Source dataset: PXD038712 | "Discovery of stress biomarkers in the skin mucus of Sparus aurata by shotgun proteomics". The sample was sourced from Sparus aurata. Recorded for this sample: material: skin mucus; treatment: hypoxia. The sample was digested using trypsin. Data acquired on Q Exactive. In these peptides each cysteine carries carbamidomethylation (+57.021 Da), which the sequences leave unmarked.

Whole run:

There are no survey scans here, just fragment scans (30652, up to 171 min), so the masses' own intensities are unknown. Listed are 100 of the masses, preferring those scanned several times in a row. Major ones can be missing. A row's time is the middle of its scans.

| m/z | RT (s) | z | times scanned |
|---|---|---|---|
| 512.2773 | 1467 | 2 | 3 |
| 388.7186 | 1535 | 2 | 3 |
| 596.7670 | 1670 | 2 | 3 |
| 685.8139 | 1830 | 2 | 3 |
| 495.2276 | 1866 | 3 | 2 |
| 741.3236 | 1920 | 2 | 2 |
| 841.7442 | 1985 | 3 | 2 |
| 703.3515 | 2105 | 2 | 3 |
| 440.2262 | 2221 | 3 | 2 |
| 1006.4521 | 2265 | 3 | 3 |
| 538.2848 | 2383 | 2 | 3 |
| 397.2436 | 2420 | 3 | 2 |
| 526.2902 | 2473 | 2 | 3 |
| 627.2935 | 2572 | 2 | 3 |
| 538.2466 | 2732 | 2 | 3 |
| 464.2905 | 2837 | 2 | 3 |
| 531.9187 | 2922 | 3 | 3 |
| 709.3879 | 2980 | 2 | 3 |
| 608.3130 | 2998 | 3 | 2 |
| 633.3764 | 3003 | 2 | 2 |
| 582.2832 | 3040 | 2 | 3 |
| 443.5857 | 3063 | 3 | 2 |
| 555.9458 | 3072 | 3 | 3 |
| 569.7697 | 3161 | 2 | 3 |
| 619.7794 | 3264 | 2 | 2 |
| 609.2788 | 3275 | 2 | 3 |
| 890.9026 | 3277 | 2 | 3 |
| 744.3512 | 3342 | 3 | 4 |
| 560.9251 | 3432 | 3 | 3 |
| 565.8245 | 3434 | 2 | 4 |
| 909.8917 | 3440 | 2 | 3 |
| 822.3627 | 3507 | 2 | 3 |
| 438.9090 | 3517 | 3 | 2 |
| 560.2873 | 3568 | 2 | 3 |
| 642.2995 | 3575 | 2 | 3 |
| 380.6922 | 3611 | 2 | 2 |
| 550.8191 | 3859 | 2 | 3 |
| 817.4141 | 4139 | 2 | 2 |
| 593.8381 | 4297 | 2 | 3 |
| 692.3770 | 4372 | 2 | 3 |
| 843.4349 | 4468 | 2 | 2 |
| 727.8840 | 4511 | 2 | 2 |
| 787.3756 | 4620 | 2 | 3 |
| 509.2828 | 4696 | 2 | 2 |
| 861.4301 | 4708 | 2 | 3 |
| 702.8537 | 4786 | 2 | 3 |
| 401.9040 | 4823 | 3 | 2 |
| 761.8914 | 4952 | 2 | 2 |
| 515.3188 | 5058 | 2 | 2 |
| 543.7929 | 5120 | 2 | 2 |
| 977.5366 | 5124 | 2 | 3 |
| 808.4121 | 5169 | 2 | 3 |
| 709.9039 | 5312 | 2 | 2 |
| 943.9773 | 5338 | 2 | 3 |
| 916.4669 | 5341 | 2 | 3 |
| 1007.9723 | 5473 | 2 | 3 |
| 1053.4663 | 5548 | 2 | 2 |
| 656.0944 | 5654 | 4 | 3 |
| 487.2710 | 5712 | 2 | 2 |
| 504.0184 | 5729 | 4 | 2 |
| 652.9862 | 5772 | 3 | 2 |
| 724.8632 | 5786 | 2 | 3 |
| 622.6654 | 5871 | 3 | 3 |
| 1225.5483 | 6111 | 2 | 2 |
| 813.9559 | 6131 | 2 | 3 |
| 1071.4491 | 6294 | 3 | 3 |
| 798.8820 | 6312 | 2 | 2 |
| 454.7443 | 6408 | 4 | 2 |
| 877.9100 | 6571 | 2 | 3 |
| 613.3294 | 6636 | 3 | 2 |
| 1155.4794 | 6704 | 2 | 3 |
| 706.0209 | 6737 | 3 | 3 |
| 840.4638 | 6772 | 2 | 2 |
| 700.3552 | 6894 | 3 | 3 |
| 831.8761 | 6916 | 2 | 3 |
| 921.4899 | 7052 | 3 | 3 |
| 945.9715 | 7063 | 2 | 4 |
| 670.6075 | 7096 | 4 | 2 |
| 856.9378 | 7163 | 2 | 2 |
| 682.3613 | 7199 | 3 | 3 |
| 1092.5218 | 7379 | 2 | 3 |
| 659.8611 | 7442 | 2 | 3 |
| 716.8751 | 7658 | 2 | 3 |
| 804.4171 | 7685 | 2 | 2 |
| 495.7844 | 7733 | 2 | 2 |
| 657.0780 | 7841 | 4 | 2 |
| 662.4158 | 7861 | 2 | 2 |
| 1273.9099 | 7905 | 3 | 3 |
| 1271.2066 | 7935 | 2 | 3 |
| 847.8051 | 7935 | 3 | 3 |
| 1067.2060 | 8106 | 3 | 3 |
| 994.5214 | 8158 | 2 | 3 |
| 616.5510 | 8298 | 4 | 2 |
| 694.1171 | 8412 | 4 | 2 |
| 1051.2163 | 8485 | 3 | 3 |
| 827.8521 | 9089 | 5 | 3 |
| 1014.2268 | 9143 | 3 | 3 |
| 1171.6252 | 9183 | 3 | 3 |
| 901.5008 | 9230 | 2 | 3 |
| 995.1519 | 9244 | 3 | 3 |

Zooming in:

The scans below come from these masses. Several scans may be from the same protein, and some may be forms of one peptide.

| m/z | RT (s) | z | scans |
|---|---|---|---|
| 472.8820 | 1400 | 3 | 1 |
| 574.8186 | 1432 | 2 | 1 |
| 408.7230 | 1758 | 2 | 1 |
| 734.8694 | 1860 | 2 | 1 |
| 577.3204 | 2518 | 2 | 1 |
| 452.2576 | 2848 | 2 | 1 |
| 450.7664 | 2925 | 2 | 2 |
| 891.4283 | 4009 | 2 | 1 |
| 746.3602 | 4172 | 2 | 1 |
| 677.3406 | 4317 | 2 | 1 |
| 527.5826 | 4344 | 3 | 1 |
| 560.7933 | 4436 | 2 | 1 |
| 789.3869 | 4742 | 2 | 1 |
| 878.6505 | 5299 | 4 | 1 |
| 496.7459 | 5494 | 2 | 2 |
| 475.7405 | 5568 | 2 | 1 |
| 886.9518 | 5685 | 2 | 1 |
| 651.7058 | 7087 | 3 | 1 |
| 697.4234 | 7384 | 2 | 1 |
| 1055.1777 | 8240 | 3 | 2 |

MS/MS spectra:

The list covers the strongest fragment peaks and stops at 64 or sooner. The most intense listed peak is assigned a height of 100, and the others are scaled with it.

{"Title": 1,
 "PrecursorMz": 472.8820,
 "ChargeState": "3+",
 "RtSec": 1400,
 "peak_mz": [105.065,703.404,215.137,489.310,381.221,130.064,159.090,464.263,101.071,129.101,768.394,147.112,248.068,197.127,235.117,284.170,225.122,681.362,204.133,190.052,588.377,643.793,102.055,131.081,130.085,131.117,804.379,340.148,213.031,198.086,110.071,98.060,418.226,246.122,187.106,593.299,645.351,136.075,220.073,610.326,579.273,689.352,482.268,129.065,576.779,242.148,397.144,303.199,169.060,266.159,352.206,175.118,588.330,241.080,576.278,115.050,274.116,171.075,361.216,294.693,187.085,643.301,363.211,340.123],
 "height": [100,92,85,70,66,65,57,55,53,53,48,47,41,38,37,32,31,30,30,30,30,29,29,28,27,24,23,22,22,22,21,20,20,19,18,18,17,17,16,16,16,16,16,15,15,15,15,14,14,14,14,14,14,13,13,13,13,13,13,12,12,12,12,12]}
Match: SCQSWSAQTPHK, probability 0.99
Assigned peaks:
- Q immonium, 101.071
- H immonium, 110.071
- y1-H2O+, 129.101
- y1-NH3+, 130.085
- y1+, 147.112
- W immonium, 159.090
- a2+, 220.073
- b2+, 248.068
- y2-H2O+, 266.159
- y2+, 284.170
- y3-H2O+, 363.211
- y3+, 381.221
- y4-H2O+, 464.263
- y4+, 482.268
- y10-H2O++, 576.278
- y10-H2O++ iso1, 576.779
- y5-NH3+, 593.299
- y5+, 610.326
- y6+, 681.362
- y7+, 768.394

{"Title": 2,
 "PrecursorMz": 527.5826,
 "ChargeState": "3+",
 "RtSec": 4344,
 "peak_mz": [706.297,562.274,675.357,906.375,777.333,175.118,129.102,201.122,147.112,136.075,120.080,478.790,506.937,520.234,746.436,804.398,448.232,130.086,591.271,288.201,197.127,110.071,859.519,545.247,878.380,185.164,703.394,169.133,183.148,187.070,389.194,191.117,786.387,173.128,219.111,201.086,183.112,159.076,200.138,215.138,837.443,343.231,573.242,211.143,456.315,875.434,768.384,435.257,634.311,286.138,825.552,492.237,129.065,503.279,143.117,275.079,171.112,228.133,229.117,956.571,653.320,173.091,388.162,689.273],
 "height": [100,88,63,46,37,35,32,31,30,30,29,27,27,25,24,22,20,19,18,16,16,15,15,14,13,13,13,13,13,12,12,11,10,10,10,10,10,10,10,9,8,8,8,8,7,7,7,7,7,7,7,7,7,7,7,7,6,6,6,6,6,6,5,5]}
Match: RMTMADAELNCIR, probability 0.99
Assigned peaks:
- int. AD-CO, 159.076
- int. AE-CO, 173.091
- y1+, 175.118
- int. AD, 187.070
- int. LN-CO, 200.138
- int. AE, 201.086
- int. LN, 228.133
- int. NC, 275.079
- y2+, 288.201
- int. LNC, 388.162
- b3+, 389.194
- y3+, 448.232
- a4+, 492.237
- b4+, 520.234
- y4-NH3+, 545.247
- y4+, 562.274
- b5+, 591.271
- y5+, 675.357
- b6-NH3+, 689.273
- b6+, 706.297
- b7+, 777.333
- y6-H2O+, 786.387
- y6+, 804.398
- y7+, 875.434
- a8+, 878.380
- b8+, 906.375

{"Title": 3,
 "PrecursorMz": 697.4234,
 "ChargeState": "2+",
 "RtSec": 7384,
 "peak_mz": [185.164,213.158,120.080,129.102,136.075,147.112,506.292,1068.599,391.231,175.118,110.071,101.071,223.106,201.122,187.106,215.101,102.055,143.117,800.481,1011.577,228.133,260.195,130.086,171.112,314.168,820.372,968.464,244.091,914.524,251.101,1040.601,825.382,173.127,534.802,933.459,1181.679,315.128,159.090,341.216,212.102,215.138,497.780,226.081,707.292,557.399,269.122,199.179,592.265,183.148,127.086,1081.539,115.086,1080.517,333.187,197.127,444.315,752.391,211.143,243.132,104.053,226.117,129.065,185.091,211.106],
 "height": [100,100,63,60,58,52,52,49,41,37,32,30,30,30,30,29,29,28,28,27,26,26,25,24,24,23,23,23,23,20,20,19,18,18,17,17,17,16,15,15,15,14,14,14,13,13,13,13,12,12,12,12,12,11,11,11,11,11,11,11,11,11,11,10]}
Match: LVLGPNGADIALLK, probability 0.99
Assigned peaks:
- y1-H2O+, 129.102
- y1-NH3+, 130.086
- y1+, 147.112
- a2+, 185.164
- b2+, 213.158
- int. GAD, 244.091
- y2+, 260.195
- int. GPN, 269.122
- y4+, 444.315
- y10-NH3++, 497.780
- y10++, 506.292
- y11++, 534.802
- y5+, 557.399
- y8+, 800.481
- y9+, 914.524
- y10+, 1011.577
- y11+, 1068.599
- y12+, 1181.679

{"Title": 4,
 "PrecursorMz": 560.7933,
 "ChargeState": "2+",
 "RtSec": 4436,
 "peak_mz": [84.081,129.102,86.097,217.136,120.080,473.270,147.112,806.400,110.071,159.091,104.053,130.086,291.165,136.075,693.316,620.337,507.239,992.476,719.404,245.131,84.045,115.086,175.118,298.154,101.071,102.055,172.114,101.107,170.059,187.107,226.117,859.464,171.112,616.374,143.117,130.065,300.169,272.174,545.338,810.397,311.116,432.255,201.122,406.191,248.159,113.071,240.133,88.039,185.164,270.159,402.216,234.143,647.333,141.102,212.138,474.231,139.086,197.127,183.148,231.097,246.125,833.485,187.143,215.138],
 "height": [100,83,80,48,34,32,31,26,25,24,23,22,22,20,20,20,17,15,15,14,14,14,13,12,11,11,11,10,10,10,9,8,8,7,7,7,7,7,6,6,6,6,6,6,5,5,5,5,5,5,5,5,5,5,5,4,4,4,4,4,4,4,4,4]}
Match: KWLWTDGSK, probability 0.99
Assigned peaks:
- K-NH3 immonium, 84.081
- L/I immonium, 86.097
- D immonium, 88.039
- a1+, 101.107
- y1-H2O+, 129.102
- y1-NH3+, 130.086
- y1+, 147.112
- W immonium, 159.091
- y2+, 234.143
- y3+, 291.165
- b2-NH3+, 298.154
- y4+, 406.191
- y5+, 507.239
- y6+, 693.316
- y7+, 806.400
- y8+, 992.476

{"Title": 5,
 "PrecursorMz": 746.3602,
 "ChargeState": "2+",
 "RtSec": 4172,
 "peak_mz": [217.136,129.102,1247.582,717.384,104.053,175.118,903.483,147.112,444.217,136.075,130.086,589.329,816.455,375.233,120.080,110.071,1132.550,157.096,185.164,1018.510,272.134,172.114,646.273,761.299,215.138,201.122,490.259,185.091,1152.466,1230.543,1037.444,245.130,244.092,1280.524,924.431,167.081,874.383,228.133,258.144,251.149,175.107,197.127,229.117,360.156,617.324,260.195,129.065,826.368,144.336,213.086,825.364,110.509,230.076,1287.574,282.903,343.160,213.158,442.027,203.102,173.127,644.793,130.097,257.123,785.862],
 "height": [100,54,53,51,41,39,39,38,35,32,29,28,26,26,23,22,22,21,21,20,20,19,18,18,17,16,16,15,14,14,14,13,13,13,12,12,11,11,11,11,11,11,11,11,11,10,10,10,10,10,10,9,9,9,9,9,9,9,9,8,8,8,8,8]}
Match: MLDNDSVQVDSIR, probability 0.99
Assigned peaks:
- M immonium, 104.053
- int. SI-CO, 173.127
- y1+, 175.118
- int. SI, 201.122
- a2+, 217.136
- int. VQ, 228.133
- int. LD, 229.117
- int. DN, 230.076
- b2+, 245.130
- int. LDN, 343.160
- b3+, 360.156
- y3+, 375.233
- y4+, 490.259
- y5+, 589.329
- y6+, 717.384
- y7+, 816.455
- y8+, 903.483
- y9+, 1018.510
- y10+, 1132.550
- y11-NH3+, 1230.543
- y11+, 1247.582

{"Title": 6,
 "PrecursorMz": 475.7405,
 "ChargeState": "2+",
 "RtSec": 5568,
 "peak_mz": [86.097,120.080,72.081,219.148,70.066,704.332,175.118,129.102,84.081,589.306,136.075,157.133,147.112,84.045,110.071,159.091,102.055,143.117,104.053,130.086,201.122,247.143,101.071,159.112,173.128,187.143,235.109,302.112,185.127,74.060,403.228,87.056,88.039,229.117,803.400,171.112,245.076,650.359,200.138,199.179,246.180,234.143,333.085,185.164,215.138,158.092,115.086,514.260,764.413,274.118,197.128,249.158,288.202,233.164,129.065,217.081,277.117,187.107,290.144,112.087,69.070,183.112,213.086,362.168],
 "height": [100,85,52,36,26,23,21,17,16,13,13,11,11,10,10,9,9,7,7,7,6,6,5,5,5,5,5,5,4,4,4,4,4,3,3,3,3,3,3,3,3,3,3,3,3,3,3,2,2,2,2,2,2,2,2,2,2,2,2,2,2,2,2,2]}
Match: FVDWIDR, probability 0.99
Assigned peaks:
- V immonium, 72.081
- L/I immonium, 86.097
- D immonium, 88.039
- R-NH3 immonium, 112.087
- F immonium, 120.080
- y1-NH3+, 158.092
- W immonium, 159.091
- y1+, 175.118
- int. ID-CO, 201.122
- a2+, 219.148
- int. ID, 229.117
- b2+, 247.143
- int. DW-CO, 274.118
- y2+, 290.144
- int. DW, 302.112
- b3+, 362.168
- y3+, 403.228
- int. VDWI, 514.260
- y4+, 589.306
- y5+, 704.332
- y6+, 803.400

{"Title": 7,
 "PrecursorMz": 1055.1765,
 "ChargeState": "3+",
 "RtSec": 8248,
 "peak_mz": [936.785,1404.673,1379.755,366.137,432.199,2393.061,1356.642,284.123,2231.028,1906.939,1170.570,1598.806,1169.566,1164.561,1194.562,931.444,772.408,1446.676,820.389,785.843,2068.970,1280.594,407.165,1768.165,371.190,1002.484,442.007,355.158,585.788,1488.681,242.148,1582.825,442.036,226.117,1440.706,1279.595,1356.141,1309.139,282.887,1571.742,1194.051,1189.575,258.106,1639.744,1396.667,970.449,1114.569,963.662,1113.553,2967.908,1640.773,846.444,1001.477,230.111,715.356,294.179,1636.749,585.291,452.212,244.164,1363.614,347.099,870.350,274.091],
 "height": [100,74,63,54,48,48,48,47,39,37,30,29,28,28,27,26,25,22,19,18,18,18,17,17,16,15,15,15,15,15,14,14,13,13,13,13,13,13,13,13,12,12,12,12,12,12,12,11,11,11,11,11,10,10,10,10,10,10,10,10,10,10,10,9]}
Match: DAPAPPQVYVRPYFDYNPANDNLIPCR as its M+1 isotope, probability 0.90
Assigned peaks:
- b3+, 284.123
- b4+, 355.158
- y3+, 432.199
- b5+, 452.212
- y10++, 585.291
- y10++ iso1, 585.788
- y6+, 772.408
- b16-H2O++, 931.444
- y8+, 1001.477
- y8+ iso1, 1002.484
- y10+, 1169.566
- y10+ iso1, 1170.570
- y19++, 1194.051
- y19++ iso1, 1194.562
- y22++, 1356.141
- y22++ iso1, 1356.642
- y23++, 1404.673
- y12+, 1446.676

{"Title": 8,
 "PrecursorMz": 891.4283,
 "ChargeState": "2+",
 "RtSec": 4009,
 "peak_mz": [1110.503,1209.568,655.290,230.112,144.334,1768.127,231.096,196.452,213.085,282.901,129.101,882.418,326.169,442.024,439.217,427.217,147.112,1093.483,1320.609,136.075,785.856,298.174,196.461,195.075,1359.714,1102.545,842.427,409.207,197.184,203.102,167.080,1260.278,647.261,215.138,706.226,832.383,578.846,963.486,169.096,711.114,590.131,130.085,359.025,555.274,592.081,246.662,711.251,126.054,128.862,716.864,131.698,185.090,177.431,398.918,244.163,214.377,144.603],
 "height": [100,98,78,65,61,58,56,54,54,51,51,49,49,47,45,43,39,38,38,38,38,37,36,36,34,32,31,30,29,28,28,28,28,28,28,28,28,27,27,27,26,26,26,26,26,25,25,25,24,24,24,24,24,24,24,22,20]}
Match: ETITQVNNQVSEYEK, probability 0.99
Assigned peaks:
- y1-H2O+, 129.101
- y1-NH3+, 130.085
- Y immonium, 136.075
- y1+, 147.112
- a2+, 203.102
- b2-H2O+, 213.085
- b2+, 231.096
- b3-H2O+, 326.169
- b4-H2O+, 427.217
- y3+, 439.217
- b5-H2O+, 555.274
- y5+, 655.290
- y7+, 882.418
- y9-NH3+, 1093.483
- y9+, 1110.503
- y10+, 1209.568
- y11-NH3+, 1320.609

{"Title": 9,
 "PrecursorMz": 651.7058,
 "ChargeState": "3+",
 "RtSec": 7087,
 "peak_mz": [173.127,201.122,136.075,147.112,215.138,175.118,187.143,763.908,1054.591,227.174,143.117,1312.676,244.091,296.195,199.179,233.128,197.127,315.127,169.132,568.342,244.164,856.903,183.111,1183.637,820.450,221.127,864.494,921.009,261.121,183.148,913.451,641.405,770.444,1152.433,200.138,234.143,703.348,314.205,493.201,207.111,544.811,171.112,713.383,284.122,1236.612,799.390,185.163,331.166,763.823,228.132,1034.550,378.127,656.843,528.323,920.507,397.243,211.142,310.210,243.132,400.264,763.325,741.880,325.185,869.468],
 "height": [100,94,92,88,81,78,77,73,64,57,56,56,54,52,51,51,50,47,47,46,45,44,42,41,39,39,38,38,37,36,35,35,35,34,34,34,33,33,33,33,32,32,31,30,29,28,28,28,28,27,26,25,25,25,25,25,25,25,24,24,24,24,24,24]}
Match: ISLLTIEEGNLEIQRPK, probability 0.99
Assigned peaks:
- y1+, 147.112
- a2+, 173.127
- b2-H2O+, 183.111
- b2+, 201.122
- y2+, 244.164
- b3-H2O+, 296.195
- b3+, 314.205
- y3+, 400.264
- y4+, 528.323
- y5+, 641.405
- y11++, 656.843
- y12++, 713.383
- y13++, 763.908
- y6+, 770.444
- y14++, 820.450
- y16++, 920.507
- y16++ iso1, 921.009
- y9+, 1054.591
- b11+, 1183.637
- b12+, 1312.676

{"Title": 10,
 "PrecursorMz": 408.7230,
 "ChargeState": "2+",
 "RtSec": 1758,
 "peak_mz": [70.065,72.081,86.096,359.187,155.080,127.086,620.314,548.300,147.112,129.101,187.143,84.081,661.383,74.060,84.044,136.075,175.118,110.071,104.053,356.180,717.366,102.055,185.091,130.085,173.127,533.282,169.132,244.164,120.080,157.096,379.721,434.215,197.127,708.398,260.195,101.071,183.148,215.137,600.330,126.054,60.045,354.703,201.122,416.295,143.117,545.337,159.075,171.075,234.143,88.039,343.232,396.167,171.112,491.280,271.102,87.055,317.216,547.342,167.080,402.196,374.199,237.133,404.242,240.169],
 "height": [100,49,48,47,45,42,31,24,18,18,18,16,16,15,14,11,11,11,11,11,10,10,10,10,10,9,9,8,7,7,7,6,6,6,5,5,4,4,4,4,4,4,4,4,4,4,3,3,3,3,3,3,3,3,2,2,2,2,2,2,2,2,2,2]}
Match: VPSVCVR, probability 0.98
Assigned peaks:
- S immonium, 60.045
- P immonium, 70.065
- V immonium, 72.081
- a2+, 169.132
- y1+, 175.118
- b2+, 197.127
- y6++, 359.187
- y3+, 434.215
- y4+, 533.282
- y5+, 620.314
- y6+, 717.366

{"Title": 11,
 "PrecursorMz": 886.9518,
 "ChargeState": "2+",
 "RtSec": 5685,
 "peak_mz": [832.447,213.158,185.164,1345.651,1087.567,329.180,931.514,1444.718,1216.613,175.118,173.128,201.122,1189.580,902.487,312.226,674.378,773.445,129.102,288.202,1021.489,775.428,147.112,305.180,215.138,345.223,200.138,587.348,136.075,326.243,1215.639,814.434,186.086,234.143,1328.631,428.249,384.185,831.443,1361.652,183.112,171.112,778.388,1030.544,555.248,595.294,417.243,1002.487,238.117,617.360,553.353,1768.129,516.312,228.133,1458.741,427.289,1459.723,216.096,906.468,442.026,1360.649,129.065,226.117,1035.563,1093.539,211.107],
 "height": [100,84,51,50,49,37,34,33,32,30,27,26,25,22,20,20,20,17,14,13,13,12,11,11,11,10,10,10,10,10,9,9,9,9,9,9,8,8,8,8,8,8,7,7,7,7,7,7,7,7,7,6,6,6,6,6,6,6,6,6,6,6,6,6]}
Match: SLQVEEGQESVLEAVR, probability 0.98
Assigned peaks:
- a2+, 173.128
- y1+, 175.118
- b2-H2O+, 183.112
- b2+, 201.122
- b3+, 329.180
- y3+, 345.223
- b4+, 428.249
- y5+, 587.348
- y7+, 773.445
- y8+, 902.487
- y9+, 1030.544
- y10+, 1087.567
- y11+, 1216.613
- y12-NH3+, 1328.631
- y12+, 1345.651
- y13+, 1444.718

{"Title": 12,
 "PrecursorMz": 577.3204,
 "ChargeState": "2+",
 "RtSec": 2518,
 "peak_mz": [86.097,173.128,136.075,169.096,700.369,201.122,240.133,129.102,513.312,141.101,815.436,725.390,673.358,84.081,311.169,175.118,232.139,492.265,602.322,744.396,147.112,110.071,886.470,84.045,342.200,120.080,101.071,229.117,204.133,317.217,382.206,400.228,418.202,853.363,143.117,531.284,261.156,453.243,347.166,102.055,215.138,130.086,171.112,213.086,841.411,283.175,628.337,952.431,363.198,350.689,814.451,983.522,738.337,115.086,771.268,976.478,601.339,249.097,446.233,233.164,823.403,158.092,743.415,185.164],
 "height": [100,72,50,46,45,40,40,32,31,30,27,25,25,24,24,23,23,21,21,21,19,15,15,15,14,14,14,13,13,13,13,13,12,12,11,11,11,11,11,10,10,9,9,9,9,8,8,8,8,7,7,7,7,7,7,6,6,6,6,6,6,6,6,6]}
Match: unidentified

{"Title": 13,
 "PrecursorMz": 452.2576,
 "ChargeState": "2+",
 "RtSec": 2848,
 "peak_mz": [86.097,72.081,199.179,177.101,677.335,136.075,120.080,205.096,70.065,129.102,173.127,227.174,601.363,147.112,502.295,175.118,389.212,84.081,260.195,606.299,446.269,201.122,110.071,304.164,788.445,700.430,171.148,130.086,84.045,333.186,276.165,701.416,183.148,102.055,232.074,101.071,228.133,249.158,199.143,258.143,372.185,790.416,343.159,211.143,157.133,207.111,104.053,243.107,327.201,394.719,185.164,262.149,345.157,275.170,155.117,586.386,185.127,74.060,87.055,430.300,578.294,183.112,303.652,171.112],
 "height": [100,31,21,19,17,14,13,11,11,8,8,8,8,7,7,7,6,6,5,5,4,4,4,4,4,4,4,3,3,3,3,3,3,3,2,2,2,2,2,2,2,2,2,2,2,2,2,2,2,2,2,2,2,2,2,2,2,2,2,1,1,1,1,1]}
Match: LLACIASR, probability 0.90
Assigned peaks:
- L/I immonium, 86.097
- int. LA-CO, 157.133
- y1+, 175.118
- int. LA, 185.127
- a2+, 199.179
- b2+, 227.174
- int. AC, 232.074
- y2+, 262.149
- y5++, 303.652
- y3+, 333.186
- int. LAC, 345.157
- y4+, 446.269
- y5+, 606.299
- y6+, 677.335
- y7+, 790.416
Probable co-eluting peptide: LSDGVAVLK/2 at m/z 451.27, with y1+ 147.112, b2+ 201.122, y2+ 260.195, y4+ 430.300, y6+ 586.386, y7+ 701.416, y8+ 788.445

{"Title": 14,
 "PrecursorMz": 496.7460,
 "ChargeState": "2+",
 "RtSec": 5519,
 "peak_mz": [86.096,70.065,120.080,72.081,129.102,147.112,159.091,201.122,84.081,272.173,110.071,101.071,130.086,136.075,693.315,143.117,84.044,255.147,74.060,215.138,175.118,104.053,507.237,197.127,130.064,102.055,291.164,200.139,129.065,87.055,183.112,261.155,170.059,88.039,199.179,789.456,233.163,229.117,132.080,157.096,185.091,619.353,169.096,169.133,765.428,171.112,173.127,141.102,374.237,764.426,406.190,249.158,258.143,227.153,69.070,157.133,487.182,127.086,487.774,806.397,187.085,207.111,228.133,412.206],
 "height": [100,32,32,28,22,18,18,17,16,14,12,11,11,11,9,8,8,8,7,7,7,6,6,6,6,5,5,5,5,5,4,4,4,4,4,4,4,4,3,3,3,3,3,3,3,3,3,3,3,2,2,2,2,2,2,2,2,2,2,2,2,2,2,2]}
Relative to scan 4, this peptide measures about 128.09 Da lighter. Shared peaks include that scan's y1+, y3+, y4+, y5+, y6+ and y7+.
Match: WLWTDGSK, probability 0.99
Assigned peaks:
- T immonium, 74.060
- K-NH3 immonium, 84.081
- L/I immonium, 86.096
- D immonium, 88.039
- y1-H2O+, 129.102
- y1-NH3+, 130.086
- y1+, 147.112
- W immonium, 159.091
- a2+, 272.173
- y3+, 291.164
- y4+, 406.190
- y5+, 507.237
- y6+, 693.315
- y7+, 806.397

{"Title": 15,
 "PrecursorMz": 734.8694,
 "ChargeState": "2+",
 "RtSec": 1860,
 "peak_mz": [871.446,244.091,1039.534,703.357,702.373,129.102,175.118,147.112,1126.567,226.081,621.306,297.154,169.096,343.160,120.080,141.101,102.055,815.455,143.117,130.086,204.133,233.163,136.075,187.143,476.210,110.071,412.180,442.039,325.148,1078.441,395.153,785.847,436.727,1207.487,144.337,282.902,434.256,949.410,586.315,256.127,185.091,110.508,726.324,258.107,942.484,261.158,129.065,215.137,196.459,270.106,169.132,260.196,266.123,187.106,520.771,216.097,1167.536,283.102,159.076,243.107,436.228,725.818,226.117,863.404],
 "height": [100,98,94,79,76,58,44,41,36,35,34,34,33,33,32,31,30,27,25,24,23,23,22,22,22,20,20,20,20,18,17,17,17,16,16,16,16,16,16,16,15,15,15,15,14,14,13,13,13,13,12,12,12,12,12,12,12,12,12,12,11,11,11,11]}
Match: ENVSPAPAPGDTSVK, probability 0.99
Assigned peaks:
- a1+, 102.055
- y1-H2O+, 129.102
- y1-NH3+, 130.086
- int. PA-CO, 141.101
- y1+, 147.112
- int. PA, 169.096
- int. SP, 185.091
- int. VS, 187.106
- a2+, 216.097
- b2-H2O+, 226.081
- int. APG, 226.117
- b2+, 244.091
- int. SPA, 256.127
- int. PGD, 270.106
- b3-H2O+, 325.148
- b3+, 343.160
- b4-H2O+, 412.180
- y4+, 434.256
- y9++, 436.228
- y7+, 703.357
- y9+, 871.446
- y10+, 942.484
- y11+, 1039.534
- y12+, 1126.567

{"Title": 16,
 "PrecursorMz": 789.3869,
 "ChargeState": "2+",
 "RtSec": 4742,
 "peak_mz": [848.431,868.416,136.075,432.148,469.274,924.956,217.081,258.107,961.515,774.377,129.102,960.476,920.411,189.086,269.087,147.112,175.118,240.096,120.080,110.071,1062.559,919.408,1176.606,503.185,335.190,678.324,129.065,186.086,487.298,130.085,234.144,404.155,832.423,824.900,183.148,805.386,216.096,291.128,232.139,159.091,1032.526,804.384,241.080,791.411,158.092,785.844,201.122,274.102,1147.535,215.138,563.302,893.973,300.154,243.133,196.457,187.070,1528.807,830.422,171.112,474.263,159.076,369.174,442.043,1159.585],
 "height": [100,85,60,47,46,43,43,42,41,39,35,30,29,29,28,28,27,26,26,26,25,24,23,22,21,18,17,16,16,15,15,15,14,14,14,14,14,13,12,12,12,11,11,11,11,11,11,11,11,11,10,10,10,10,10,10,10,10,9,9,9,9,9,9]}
Match: SEGQNTLGLDDLTSK, probability 0.99
Assigned peaks:
- y1-H2O+, 129.102
- y1-NH3+, 130.085
- y1+, 147.112
- a2+, 189.086
- b2+, 217.081
- y2+, 234.144
- b3+, 274.102
- y3+, 335.190
- y5+, 563.302
- y6+, 678.324
- y7-NH3+, 774.377
- y7+, 791.411
- y8-H2O+, 830.422
- y8+, 848.431
- y9+, 961.515
- y10+, 1062.559
- y11-NH3+, 1159.585
- y11+, 1176.606

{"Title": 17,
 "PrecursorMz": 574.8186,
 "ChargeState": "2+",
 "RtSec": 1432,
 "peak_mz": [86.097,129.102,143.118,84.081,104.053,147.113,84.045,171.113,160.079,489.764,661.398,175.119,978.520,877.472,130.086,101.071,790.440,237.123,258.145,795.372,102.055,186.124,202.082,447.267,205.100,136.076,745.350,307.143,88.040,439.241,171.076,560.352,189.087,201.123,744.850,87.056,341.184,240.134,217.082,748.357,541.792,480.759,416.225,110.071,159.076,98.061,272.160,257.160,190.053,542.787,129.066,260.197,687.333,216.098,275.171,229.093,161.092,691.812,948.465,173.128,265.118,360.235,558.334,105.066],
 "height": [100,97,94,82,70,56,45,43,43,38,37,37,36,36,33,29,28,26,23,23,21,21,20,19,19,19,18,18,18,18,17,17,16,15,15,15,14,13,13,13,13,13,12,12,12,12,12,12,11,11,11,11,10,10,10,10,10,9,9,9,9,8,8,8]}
Match: GITSETISGKR, probability 0.99
Assigned peaks:
- E-H2O immonium, 84.045
- K-NH3 immonium, 84.081
- L/I immonium, 86.097
- E immonium, 102.055
- a2+, 143.118
- b2+, 171.113
- y1+, 175.119
- int. ISG-H2O, 240.134
- int. ISG, 258.145
- b3+, 272.160
- b4-H2O+, 341.184
- y3+, 360.235
- y8++, 439.241
- y4+, 447.267
- y9-H2O++, 480.759
- y9++, 489.764
- y5+, 560.352
- y6+, 661.398
- y7+, 790.440
- y8+, 877.472
- y9+, 978.520

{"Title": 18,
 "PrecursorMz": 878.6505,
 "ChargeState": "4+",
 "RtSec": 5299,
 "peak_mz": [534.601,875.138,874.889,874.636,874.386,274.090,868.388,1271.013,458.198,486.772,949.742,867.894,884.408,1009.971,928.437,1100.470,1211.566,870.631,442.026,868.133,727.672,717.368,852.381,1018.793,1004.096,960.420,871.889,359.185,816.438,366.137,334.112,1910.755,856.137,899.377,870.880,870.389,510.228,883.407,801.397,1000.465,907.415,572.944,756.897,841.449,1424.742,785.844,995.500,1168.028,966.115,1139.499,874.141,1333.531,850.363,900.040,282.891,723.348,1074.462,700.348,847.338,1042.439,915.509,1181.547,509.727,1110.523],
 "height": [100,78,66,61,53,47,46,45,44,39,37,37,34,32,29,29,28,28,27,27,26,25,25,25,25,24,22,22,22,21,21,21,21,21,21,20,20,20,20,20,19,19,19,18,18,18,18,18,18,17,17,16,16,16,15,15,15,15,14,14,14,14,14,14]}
Match: GREDCTQINSGNYWNDRPCTDRVPSVCVR, probability 0.90
Assigned peaks:
- y6++, 359.185
- b4+, 458.198
- y8++, 486.772
- y13+++, 534.601
- y14+++, 572.944
- y6-NH3+, 700.348
- y6+, 717.368
- y12++, 723.348
- y13++, 801.397
- y7+, 816.438
- b7+, 847.338
- precursor-H2O++++, 874.141
- precursor-NH3++++, 874.386
- precursor-NH3++++ iso1, 874.636
- precursor-NH3++++ iso2, 874.889
- precursor-NH3++++ iso3, 875.138
- b22+++, 899.377
- y15-NH3++, 907.415
- b8+, 960.420
- y16-NH3++, 1000.465
- y25+++, 1018.793
- b9+, 1074.462
- b16+, 1910.755

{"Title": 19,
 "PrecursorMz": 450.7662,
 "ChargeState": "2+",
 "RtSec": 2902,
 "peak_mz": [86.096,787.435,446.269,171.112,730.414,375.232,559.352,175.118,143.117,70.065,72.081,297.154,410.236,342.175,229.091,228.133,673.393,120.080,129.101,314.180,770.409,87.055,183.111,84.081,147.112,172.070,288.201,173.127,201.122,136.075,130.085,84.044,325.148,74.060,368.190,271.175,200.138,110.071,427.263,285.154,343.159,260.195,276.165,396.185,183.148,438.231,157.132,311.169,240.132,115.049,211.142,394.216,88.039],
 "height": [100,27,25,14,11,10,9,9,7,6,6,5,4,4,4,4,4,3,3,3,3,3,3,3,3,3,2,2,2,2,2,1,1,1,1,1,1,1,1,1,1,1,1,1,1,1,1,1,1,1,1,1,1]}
Match: LGGNLASIR, probability 0.99
Assigned peaks:
- L/I immonium, 86.096
- N immonium, 87.055
- int. GG, 115.049
- a2+, 143.117
- b2+, 171.112
- int. GN, 172.070
- int. SI-CO, 173.127
- y1+, 175.118
- int. SI-H2O, 183.111
- a3+, 200.138
- int. SI, 201.122
- b3+, 228.133
- int. GGN, 229.091
- y2-NH3+, 271.175
- int. GNL, 285.154
- y2+, 288.201
- a4+, 314.180
- b4-NH3+, 325.148
- b4+, 342.175
- y3+, 375.232
- b5-NH3+, 438.231
- y4+, 446.269
- y5+, 559.352
- y6+, 673.393
- y7+, 730.414
- y8-NH3+, 770.409
- y8+, 787.435

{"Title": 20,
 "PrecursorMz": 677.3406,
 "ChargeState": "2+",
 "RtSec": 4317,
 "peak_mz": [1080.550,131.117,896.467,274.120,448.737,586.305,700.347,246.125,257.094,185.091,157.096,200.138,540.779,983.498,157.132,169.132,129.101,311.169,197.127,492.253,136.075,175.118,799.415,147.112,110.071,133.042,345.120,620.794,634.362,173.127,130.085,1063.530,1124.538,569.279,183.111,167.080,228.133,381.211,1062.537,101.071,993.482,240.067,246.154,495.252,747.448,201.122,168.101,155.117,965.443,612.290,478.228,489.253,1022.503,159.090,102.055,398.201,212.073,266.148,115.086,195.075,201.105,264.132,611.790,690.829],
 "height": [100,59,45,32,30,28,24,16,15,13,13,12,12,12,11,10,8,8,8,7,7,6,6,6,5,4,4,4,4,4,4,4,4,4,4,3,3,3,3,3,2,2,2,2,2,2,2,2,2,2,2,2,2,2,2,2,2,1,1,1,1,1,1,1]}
Match: LCPSPVNPGWAR, probability 0.99
Assigned peaks:
- C(cam) immonium, 133.042
- int. PS-CO, 157.096
- W immonium, 159.090
- int. PS-H2O, 167.080
- int. PV-CO, 169.132
- y1+, 175.118
- int. PS, 185.091
- int. PV, 197.127
- a2+, 246.125
- y2+, 246.154
- b2+, 274.120
- int. PVN, 311.169
- int. CPS, 345.120
- int. PSPV, 381.211
- int. SPVN, 398.201
- y8++, 448.737
- y4+, 489.253
- y9++, 492.253
- int. PSPVN, 495.252
- y10++, 540.779
- y5-NH3+, 569.279
- y5+, 586.305
- y11-H2O++, 611.790
- y11-H2O++ iso1, 612.290
- y11++, 620.794
- y6+, 700.347
- y7+, 799.415
- y8+, 896.467
- y9+, 983.498
- y10-H2O+, 1062.537
- y10-NH3+, 1063.530
- y10+, 1080.550

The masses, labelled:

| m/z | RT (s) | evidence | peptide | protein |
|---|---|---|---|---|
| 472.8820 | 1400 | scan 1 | SCQSWSAQTPHK | PLG |
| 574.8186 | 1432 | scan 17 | GITSETISGKR | PLG |
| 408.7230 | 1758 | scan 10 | VPSVCVR | Galactose-specific lectin nattectin-like (A0A671U3V0) |
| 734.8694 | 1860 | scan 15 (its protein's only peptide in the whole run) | ENVSPAPAPGDTSVK | kdm5c (rests on one peptide) |
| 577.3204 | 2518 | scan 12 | unlabelled | - |
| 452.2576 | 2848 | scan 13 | LLACIASR | - |
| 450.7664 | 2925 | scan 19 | LGGNLASIR | Galactose-specific lectin nattectin-like (A0A671U3V0) |
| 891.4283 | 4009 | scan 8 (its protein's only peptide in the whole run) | ETITQVNNQVSEYEK | arhgef18a (rests on one peptide) |
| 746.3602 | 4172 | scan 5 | MLDNDSVQVDSIR | CNOT3 |
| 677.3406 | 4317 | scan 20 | LCPSPVNPGWAR | Galactose-specific lectin nattectin-like (A0A671U3V0) |
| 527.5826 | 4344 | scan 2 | RMTMADAELNCIR | Galactose-specific lectin nattectin-like (A0A671U3V0) |
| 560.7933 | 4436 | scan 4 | KWLWTDGSK | a variant or close relative of Galactose-specific lectin nattectin-like (A0A671U3V0) |
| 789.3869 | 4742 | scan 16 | SEGQNTLGLDDLTSK | PPP1R8 |
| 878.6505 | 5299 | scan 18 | GREDCTQINSGNYWNDRPCTDRVPSVCVR | Galactose-specific lectin nattectin-like (A0A671U3V0) |
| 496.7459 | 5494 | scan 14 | WLWTDGSK | a variant or close relative of Galactose-specific lectin nattectin-like (A0A671U3V0) |
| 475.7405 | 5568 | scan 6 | FVDWIDR | PLG |
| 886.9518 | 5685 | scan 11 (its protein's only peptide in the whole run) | SLQVEEGQESVLEAVR | GNL3 (rests on one peptide) |
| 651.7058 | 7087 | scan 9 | ISLLTIEEGNLEIQRPK | PPP1R8 |
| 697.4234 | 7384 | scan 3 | LVLGPNGADIALLK | PLG |
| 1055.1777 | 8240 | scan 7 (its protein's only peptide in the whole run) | DAPAPPQVYVRPYFDYNPANDNLIPCR as its M+1 isotope | pals2b (rests on one peptide) |

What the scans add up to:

- Scans 1, 3, 6 and 17: 4 peptides of Plasminogen (PLG, A0A671V657). These scans cover residues 295-306, 380-390, 651-664 and 793-799 of its 804 residues.
- Scans 2, 4, 10, 14, 18, 19 and 20: 7 peptides of Galactose-specific lectin nattectin-like (LOC115584950, A0A671U3V0) or of its close relatives.
- Scans 9 and 16: 2 peptides of Nuclear inhibitor of protein phosphatase 1 (PPP1R8, A0A671WS03). These scans cover residues 176-192 and 237-251 of its 350 residues.